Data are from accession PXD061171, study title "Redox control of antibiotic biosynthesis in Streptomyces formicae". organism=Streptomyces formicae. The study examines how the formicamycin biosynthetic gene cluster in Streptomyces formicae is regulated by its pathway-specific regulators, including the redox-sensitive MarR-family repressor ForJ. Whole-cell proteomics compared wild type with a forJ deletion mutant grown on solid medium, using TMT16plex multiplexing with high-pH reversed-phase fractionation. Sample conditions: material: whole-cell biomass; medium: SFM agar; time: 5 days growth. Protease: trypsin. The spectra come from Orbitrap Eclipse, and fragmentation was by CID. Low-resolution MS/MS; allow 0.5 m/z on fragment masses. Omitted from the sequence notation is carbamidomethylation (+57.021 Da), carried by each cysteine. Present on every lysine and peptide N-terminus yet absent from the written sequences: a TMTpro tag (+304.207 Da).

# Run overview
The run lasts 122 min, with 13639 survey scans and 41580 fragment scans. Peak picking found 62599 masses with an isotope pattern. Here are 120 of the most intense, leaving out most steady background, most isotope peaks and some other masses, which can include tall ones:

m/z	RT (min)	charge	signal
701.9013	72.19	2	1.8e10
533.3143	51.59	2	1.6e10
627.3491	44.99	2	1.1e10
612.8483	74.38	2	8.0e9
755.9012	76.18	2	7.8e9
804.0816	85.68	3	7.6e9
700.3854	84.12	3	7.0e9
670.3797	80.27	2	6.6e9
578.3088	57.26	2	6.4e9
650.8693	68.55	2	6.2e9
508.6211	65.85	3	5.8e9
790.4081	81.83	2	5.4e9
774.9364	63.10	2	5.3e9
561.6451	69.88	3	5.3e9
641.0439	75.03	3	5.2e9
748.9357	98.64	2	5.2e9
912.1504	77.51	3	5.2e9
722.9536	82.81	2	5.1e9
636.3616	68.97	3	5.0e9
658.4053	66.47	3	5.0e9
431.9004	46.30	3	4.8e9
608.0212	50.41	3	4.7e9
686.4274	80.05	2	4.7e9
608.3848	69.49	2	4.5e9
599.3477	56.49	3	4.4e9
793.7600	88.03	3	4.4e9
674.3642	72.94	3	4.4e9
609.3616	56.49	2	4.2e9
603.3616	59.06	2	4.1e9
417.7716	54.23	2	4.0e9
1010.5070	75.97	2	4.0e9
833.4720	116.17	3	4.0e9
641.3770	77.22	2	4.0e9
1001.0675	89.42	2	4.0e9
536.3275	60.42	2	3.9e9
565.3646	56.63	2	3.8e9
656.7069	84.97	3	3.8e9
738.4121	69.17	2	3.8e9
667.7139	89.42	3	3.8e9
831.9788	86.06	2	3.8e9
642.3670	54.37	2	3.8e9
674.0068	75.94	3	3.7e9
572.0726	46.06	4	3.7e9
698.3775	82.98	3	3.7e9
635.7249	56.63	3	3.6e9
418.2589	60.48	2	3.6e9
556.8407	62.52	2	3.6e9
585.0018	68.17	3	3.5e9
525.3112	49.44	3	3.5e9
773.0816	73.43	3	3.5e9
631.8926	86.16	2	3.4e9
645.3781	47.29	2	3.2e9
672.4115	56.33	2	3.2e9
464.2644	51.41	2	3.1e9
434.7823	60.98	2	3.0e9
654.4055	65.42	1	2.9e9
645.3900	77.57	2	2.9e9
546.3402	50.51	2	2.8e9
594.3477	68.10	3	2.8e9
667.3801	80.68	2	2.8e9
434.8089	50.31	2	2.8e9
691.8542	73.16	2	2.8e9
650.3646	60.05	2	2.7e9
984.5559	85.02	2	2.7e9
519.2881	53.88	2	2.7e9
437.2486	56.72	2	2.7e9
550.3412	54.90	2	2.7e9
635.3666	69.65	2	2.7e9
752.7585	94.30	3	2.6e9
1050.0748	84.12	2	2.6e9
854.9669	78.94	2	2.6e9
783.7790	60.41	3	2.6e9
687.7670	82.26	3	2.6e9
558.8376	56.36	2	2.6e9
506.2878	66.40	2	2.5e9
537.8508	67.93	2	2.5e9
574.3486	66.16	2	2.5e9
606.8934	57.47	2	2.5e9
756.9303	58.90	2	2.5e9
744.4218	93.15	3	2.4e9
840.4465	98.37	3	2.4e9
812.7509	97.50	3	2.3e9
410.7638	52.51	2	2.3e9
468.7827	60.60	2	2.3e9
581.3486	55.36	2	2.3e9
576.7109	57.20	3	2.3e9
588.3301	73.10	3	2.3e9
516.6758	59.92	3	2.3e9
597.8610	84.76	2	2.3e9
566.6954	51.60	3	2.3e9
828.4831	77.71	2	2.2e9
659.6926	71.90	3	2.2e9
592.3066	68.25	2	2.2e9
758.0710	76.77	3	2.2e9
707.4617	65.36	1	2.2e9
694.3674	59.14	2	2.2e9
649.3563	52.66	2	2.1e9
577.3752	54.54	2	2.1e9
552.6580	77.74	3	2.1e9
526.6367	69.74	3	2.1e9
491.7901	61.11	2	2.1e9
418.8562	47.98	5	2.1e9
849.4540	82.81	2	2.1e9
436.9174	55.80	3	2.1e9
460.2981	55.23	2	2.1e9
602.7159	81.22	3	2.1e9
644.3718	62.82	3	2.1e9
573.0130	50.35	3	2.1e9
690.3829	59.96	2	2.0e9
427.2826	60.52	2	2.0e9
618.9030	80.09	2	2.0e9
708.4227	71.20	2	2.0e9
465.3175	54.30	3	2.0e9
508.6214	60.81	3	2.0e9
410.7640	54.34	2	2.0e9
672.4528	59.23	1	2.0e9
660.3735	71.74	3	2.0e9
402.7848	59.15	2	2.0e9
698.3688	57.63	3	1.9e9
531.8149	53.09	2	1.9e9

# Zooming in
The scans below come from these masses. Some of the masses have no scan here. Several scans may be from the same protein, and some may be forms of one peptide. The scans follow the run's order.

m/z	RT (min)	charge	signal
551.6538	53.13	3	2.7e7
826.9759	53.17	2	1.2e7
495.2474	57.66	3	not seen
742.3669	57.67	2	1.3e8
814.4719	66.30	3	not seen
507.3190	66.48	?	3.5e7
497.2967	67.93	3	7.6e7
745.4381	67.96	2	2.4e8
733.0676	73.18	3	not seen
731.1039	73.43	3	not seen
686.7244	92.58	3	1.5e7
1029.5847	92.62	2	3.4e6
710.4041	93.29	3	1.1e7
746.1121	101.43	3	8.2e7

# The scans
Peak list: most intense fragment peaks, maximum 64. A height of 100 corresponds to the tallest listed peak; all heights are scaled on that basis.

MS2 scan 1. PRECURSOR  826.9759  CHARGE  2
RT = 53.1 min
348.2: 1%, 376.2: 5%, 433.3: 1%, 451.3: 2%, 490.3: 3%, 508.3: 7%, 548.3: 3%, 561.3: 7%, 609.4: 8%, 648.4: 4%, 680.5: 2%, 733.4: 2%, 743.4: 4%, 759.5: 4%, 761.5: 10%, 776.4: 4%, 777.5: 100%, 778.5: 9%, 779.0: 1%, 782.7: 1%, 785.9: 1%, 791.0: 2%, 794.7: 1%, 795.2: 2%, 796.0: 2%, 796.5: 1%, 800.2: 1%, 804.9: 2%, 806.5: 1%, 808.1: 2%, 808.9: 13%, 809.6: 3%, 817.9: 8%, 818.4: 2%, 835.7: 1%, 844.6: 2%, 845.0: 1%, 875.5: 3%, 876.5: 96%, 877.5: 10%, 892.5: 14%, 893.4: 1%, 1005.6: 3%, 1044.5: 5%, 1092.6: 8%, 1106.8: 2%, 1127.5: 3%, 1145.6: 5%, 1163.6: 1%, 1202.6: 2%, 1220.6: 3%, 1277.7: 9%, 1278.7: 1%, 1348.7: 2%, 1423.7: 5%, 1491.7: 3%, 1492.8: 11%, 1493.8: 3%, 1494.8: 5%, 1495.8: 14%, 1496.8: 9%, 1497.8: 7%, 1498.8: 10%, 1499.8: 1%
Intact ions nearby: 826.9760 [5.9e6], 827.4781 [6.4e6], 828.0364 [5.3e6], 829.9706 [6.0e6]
Marked peaks:
- 777.5: y5
- 876.5: b7
- 892.5: y6
- 761.5: b6
- 877.5: b7 M+1
- 1277.7: y11
- 778.5: y5 M+1
- 609.4: y3
- 817.9: precursor-H2O²⁺
- 1092.6: y8
- 561.3: b4
- 508.3: y2
- 376.2: b1
- 1044.5: b9
- 648.4: b5
- 743.4: b6-H2O
- 759.5: y5-H2O
- 1005.6: y7
- 1127.5: b10-H2O
- 1220.6: y10
- 875.5: y6-NH3
- 490.3: b3
- 451.3: y1
- 1278.7: y11 M+1
- 893.4: y6 M+1
Match: AGGASIDPATGK, 0.99
From: Multimodular transpeptidase-transglycosylase (KY5_3031, A0A291Q8L8)

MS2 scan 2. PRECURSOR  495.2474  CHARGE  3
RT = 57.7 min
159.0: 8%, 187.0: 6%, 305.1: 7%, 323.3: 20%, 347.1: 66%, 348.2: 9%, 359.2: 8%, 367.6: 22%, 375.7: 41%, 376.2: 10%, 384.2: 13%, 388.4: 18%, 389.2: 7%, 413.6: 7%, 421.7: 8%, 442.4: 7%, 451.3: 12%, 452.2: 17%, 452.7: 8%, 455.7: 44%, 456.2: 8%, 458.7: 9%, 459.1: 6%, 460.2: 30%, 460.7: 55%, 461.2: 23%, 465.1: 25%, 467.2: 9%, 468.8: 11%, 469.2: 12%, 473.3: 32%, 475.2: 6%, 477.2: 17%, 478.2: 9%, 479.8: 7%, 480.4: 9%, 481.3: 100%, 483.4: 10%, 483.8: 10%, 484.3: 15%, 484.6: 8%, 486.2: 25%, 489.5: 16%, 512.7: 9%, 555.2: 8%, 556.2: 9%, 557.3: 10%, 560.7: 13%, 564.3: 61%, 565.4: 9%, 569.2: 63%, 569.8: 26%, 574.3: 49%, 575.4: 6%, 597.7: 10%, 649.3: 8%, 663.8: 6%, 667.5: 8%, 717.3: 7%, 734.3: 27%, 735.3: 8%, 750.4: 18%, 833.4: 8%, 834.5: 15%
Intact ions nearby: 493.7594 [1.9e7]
Marked peaks:
- 347.1: y3
- 569.2: b7²⁺
- 564.3: b3
- 460.7: y7²⁺
- 574.3: y5
- 455.7: b5²⁺
- 375.7: b4²⁺
- 460.2: y4
- 734.3: y6
- 367.6: y6²⁺
- 750.4: b4
- 489.5: precursor-H2O³⁺
- 597.7: b8²⁺
- 557.3: y5-NH3
- 512.7: b6²⁺
- 565.4: b3 M+1
- 159.0: W immonium
- 735.3: y6 M+1
- 717.3: y6-NH3
- 575.4: y5 M+1
Match: STAWCNIGDR, 0.99
From: Secreted protein (KY5_0778c, A0A291Q2S8)

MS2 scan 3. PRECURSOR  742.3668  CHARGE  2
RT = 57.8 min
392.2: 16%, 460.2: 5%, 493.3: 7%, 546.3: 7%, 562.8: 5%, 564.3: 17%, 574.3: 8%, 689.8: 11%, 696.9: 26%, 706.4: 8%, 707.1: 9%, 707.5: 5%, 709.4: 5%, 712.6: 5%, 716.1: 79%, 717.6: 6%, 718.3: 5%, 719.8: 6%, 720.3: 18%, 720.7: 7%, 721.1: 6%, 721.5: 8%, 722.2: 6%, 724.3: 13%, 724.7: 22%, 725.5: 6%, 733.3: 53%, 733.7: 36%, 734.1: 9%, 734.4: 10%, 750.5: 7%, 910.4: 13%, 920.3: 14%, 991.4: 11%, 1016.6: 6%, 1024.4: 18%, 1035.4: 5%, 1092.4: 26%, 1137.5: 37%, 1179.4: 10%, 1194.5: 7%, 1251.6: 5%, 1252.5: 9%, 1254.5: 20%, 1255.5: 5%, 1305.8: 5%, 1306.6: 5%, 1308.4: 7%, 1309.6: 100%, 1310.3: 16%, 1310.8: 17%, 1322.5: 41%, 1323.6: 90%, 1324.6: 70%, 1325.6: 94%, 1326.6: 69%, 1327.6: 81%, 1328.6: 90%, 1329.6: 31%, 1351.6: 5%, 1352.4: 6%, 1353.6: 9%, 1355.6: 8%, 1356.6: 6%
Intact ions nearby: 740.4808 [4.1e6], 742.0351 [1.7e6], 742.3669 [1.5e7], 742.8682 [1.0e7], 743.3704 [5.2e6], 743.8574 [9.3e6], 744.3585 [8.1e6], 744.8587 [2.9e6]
The same neutral mass as scan 2, at another charge and at about the same time. Recurring here: that scan's b3, y4 and y5.
Marked peaks:
- 1309.6: b9
- 733.3: precursor-H2O²⁺
- 1137.5: b7
- 1092.4: y9
- 1024.4: b6
- 564.3: b3
- 392.2: b1
- 920.3: y7
- 910.4: b5
- 991.4: y8
- 574.3: y5
- 1194.5: b8
- 493.3: b2
- 546.3: b3-H2O
- 460.2: y4
Match: STAWCNIGDR, 0.99
From: Secreted protein (KY5_0778c, A0A291Q2S8)

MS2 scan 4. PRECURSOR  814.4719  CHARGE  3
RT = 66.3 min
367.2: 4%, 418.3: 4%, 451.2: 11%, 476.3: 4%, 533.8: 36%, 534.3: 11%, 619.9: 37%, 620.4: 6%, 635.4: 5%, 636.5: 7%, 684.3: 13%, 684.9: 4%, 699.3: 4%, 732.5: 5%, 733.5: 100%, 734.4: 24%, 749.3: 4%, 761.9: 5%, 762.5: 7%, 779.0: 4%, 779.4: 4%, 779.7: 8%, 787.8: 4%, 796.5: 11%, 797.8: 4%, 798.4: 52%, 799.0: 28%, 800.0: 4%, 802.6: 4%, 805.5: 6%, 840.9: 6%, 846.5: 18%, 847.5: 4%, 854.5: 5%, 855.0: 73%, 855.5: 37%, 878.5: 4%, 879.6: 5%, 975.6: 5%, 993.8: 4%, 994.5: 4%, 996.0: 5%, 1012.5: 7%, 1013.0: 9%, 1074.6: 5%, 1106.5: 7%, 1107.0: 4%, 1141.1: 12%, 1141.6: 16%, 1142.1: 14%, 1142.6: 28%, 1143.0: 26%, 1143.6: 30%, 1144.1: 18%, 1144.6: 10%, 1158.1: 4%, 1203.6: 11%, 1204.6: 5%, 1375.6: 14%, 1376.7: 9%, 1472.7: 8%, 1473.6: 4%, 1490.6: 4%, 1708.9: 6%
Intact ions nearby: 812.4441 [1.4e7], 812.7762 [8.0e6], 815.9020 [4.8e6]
Marked peaks:
- 733.5: y4
- 855.0: b10²⁺
- 798.4: b9²⁺
- 619.9: b6²⁺
- 533.8: b4²⁺
- 734.4: y4 M+1
- 846.5: y5
- 1375.6: y10
- 684.3: b7²⁺
- 451.2: y1
- 1203.6: y8
- 1013.0: y13²⁺
- 1376.7: y10 M+1
- 1472.7: y11-H2O
- 1106.5: b5-NH3
- 1708.9: b10
- 1204.6: y8 M+1
- 1074.6: y7
- 996.0: b13²⁺
- 975.6: y6
- 476.3: b3²⁺
- 1473.6: y11-H2O M+1
- 418.3: b1
- 367.2: y4²⁺
- 847.5: y5 M+1
- 1490.6: y11
Match: ITKN[+0.9840]GDEVELPGQK, 0.99
From: Multimodular transpeptidase-transglycosylase (KY5_3031, A0A291Q8L8)

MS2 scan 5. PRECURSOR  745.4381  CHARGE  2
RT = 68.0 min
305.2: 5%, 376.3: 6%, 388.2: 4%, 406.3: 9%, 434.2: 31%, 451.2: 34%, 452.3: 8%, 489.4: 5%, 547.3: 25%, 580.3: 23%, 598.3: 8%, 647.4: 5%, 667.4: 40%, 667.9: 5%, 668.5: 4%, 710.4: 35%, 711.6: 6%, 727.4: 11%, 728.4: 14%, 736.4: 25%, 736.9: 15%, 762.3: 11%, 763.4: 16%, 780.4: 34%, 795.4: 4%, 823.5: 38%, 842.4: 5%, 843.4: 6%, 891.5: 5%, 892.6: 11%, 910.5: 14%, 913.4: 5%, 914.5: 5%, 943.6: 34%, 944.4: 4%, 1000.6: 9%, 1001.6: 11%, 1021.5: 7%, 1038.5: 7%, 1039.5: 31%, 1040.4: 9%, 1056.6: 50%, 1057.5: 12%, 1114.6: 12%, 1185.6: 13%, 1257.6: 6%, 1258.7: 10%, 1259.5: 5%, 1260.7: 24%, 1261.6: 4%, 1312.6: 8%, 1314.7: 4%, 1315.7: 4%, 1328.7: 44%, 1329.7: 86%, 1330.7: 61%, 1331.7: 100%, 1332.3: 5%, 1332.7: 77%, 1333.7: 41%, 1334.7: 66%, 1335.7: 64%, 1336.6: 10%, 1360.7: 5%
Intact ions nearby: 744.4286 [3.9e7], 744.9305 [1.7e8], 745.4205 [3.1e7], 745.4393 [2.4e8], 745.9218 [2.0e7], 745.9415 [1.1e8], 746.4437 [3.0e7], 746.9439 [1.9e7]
Marked peaks:
- 1056.6: y6
- 667.4: y3
- 823.5: b4
- 710.4: b3
- 780.4: y4
- 451.2: y1
- 943.6: y5
- 434.2: b1
- 1039.5: b6
- 547.3: b2
- 736.4: precursor-H2O²⁺
- 580.3: y2
- 763.4: y4-NH3
- 910.5: b5
- 1057.5: y6 M+1
- 892.6: b5-H2O
- 406.3: a1
- 1040.4: b6 M+1
- 452.3: y1 M+1
- 1038.5: y6-H2O
- 1021.5: b6-H2O
- 711.6: b3 M+1
- 944.4: y5 M+1
- 795.4: a4
Match: ELYLSEK, 0.99
From: Two-component system response regulator (KY5_7549, A0A291QM11)

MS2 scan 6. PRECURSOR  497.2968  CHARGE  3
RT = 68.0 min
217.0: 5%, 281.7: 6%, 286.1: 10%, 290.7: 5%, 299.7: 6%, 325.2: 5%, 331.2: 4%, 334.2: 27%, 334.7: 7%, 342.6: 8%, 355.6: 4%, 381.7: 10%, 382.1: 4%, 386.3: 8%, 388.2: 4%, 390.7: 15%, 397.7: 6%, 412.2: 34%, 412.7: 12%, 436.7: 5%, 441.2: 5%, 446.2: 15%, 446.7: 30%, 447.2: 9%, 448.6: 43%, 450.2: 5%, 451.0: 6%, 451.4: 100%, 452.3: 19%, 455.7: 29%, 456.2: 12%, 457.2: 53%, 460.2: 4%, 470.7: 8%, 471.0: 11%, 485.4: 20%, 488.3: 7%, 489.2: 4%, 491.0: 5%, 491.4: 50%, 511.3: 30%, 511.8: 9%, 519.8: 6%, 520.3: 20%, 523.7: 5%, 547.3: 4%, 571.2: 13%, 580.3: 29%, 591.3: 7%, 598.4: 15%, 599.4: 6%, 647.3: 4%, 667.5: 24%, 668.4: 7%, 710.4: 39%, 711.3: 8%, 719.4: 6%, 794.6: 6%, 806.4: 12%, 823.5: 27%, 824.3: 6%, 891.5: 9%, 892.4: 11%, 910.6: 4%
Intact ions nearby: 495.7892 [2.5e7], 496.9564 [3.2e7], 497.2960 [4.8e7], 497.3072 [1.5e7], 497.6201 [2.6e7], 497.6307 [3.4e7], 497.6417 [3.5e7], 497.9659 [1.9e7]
Same neutral mass as scan 5, in a different charge state and at about the same time. Shared peaks include scan 5's b2, b3, b4, b5, y1, y2 and y3.
Marked peaks:
- 451.4: y1
- 491.4: precursor-H2O³⁺
- 710.4: b3
- 412.2: b4²⁺
- 446.7: b5-H2O²⁺
- 511.3: b6-H2O²⁺
- 580.3: y2
- 455.7: b5²⁺
- 823.5: b4
- 334.2: y3²⁺
- 667.5: y3
- 452.3: y1 M+1
- 390.7: y4²⁺
- 711.3: b3 M+1
- 668.4: y3 M+1
- 824.3: b4 M+1
- 290.7: y2²⁺
- 910.6: b5
- 547.3: b2
Match: ELYLSEK, 0.98
From: Two-component system response regulator (KY5_7549, A0A291QM11)

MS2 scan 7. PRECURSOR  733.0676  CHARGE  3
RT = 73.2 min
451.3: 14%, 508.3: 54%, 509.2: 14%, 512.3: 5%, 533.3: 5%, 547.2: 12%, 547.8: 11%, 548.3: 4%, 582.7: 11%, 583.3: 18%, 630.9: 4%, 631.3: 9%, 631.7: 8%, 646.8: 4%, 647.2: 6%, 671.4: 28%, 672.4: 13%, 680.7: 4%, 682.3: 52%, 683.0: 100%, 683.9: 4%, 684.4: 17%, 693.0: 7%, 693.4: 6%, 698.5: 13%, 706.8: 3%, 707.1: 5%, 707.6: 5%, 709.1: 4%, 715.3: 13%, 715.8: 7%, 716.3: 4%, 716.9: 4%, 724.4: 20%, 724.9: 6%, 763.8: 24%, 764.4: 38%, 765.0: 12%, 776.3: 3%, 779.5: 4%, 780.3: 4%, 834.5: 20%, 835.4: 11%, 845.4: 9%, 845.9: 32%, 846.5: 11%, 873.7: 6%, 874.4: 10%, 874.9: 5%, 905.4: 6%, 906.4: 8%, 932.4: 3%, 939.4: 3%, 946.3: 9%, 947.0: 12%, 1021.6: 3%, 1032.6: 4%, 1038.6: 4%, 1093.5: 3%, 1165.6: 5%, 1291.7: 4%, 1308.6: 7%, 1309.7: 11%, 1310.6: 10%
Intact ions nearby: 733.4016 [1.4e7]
Marked peaks:
- 508.3: y2
- 682.3: b11²⁺
- 845.9: b13²⁺
- 671.4: y3
- 763.8: b12²⁺
- 834.5: y4
- 583.3: b9²⁺
- 451.3: y1
- 509.2: y2 M+1
- 672.4: y3 M+1
- 547.2: b8²⁺
- 835.4: y4 M+1
- 874.4: b14²⁺
- 905.4: y5
- 693.4: b4-NH3
- 1093.5: b8
Match: NAYGIQAAAQAYYGK, 0.90
From: Multimodular transpeptidase-transglycosylase (KY5_3031, A0A291Q8L8)

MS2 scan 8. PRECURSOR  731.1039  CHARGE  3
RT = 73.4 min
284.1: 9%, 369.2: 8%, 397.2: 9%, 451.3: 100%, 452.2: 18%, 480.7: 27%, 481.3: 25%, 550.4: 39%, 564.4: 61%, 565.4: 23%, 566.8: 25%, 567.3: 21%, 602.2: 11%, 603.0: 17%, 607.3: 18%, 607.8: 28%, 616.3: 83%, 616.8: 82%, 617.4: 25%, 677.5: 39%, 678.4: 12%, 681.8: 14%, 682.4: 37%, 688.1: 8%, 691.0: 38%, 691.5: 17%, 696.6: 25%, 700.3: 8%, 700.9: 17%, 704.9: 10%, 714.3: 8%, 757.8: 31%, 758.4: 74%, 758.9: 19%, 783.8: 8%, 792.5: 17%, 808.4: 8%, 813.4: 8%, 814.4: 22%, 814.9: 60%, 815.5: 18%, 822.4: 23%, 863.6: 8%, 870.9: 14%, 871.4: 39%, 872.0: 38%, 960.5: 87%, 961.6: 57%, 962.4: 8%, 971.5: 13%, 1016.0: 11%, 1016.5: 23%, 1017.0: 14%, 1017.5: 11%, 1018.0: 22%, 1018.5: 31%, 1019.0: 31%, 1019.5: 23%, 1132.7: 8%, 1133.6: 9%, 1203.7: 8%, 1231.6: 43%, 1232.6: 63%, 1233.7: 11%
Marked peaks:
- 451.3: y1
- 960.5: y6
- 616.3: b9²⁺
- 758.4: b12²⁺
- 564.4: y2
- 814.9: b13²⁺
- 961.6: y6 M+1
- 1231.6: b9
- 871.4: b14²⁺
- 677.5: y3
- 480.7: y6²⁺
- 566.8: b8²⁺
- 565.4: y2 M+1
- 452.2: y1 M+1
- 607.3: b9-H2O²⁺
- 792.5: y4
- 700.9: b11²⁺
- 691.5: b11-H2O²⁺ or a3
- 971.5: b6-NH3
- 678.4: y3 M+1
- 602.2: y9²⁺
- 1132.7: b8
- 863.6: y5
- 1203.7: y9
Match: EREVVAGSVPADLLK, 0.99
From: Uncharacterized protein (KY5_2359c, A0A291Q7B8)

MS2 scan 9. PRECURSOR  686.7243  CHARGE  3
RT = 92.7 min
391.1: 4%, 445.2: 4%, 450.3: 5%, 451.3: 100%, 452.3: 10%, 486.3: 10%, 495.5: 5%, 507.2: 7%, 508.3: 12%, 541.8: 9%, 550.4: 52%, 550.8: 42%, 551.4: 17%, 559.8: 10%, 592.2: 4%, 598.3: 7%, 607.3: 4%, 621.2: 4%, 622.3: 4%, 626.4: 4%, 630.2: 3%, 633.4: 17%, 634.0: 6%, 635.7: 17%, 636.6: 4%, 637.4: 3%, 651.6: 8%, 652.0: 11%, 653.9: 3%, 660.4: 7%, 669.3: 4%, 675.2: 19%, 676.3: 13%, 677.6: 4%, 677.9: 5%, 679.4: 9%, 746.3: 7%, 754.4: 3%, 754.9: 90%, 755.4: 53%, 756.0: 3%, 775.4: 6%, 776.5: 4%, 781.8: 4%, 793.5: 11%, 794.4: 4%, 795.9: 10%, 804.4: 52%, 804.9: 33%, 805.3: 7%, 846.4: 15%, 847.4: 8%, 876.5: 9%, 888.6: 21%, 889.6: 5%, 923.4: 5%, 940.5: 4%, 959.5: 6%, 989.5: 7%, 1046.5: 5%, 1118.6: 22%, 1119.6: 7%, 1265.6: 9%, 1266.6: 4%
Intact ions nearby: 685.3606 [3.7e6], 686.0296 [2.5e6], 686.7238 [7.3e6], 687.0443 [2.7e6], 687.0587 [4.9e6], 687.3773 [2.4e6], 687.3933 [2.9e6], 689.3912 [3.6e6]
Marked peaks:
- 451.3: y1
- 754.9: b10²⁺
- 804.4: b11²⁺
- 550.4: y2
- 550.8: b7-H2O²⁺
- 1118.6: b7
- 888.6: b5
- 633.4: b8²⁺ or y8-H2O²⁺
- 793.5: y4
- 486.3: b6-H2O²⁺
- 559.8: b7²⁺
- 452.3: y1 M+1
- 1265.6: b8
- 679.4: y3
- 989.5: b6
- 1119.6: b7 M+1
- 660.4: b3
- 889.6: b5 M+1
- 794.4: y4 M+1
- 1266.6: b8 M+1
- 940.5: y5
Match: LELDITEFNEVK, 0.99
From: Uncharacterized protein (KY5_2359c, A0A291Q7B8)

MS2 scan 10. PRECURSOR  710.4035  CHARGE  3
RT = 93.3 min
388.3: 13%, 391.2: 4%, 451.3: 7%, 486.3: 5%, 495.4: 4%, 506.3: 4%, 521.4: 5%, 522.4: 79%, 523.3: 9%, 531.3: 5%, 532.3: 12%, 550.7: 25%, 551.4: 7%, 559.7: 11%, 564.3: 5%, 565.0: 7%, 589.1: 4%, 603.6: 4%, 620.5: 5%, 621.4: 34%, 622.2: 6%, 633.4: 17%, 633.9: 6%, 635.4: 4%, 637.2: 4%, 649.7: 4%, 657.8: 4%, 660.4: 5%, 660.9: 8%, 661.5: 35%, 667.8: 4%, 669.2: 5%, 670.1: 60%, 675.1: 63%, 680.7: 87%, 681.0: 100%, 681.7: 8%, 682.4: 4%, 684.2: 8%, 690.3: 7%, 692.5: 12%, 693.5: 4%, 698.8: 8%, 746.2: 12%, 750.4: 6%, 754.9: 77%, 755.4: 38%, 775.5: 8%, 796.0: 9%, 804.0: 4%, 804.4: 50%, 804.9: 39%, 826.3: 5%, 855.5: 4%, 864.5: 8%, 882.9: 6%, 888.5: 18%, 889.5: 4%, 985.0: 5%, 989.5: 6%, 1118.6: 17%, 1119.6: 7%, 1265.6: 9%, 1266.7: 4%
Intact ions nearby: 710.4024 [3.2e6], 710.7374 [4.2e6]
Against scan 9, this peptide measures about 71.04 Da heavier. Recurring here: scan 9's b3, b5, b6, b7, b7²⁺, b8, b10²⁺ and b11²⁺. Shifted by that mass: that scan's y1 to 522.4 (y2 here), y2 to 621.4 (y3 here), y3 to 750.4 (y4 here), y4 to 864.5 (y5 here).
Marked peaks:
- 522.4: y2
- 754.9: b10²⁺
- 804.4: b11²⁺
- 621.4: y3
- 550.7: b7-H2O²⁺
- 888.5: b5
- 633.4: b8²⁺
- 1118.6: b7
- 388.3: b4²⁺
- 559.7: b7²⁺
- 523.3: y2 M+1
- 1265.6: b8
- 775.5: b4
- 864.5: y5
- 1119.6: b7 M+1
- 989.5: b6
- 750.4: y4
- 660.4: b3
- 486.3: b6-H2O²⁺
- 889.5: b5 M+1
- 1266.7: b8 M+1
- 495.4: b6²⁺
- 506.3: y6²⁺
Match: LELDITEFNEVKA, 0.90
From: Uncharacterized protein (KY5_2359c, A0A291Q7B8)

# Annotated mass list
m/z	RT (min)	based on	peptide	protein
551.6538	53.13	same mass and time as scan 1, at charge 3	AGGASIDPATGK	Multimodular transpeptidase-transglycosylase (A0A291Q8L8)
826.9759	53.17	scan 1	AGGASIDPATGK	Multimodular transpeptidase-transglycosylase (A0A291Q8L8)
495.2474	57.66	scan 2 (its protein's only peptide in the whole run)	STAWCNIGDR	Secreted protein (A0A291Q2S8) (rests on one peptide)
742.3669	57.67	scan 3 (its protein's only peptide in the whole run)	STAWCNIGDR	Secreted protein (A0A291Q2S8) (rests on one peptide)
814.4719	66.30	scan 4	ITKN[+0.9840]GDEVELPGQK	Multimodular transpeptidase-transglycosylase (A0A291Q8L8)
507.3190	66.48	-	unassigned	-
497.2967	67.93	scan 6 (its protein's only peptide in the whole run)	ELYLSEK	Two-component system response regulator (A0A291QM11) (rests on one peptide)
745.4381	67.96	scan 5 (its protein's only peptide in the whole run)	ELYLSEK	Two-component system response regulator (A0A291QM11) (rests on one peptide)
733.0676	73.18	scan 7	NAYGIQAAAQAYYGK	Multimodular transpeptidase-transglycosylase (A0A291Q8L8)
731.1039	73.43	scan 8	EREVVAGSVPADLLK	Uncharacterized protein (A0A291Q7B8)
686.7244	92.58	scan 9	LELDITEFNEVK	Uncharacterized protein (A0A291Q7B8)
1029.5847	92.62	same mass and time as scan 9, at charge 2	LELDITEFNEVK	Uncharacterized protein (A0A291Q7B8)
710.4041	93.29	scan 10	LELDITEFNEVKA	Uncharacterized protein (A0A291Q7B8)
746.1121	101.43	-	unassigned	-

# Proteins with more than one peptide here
- Scans 1, 4 and 7: 3 peptides of Multimodular transpeptidase-transglycosylase (KY5_3031, A0A291Q8L8). These scans cover residues 230-244, 388-399 and 566-579 of its 824 residues.
- Scans 8, 9 and 10: 3 peptides of Uncharacterized protein (KY5_2359c, A0A291Q7B8). These scans cover residues 49-63 and 90-102 of its 126 residues.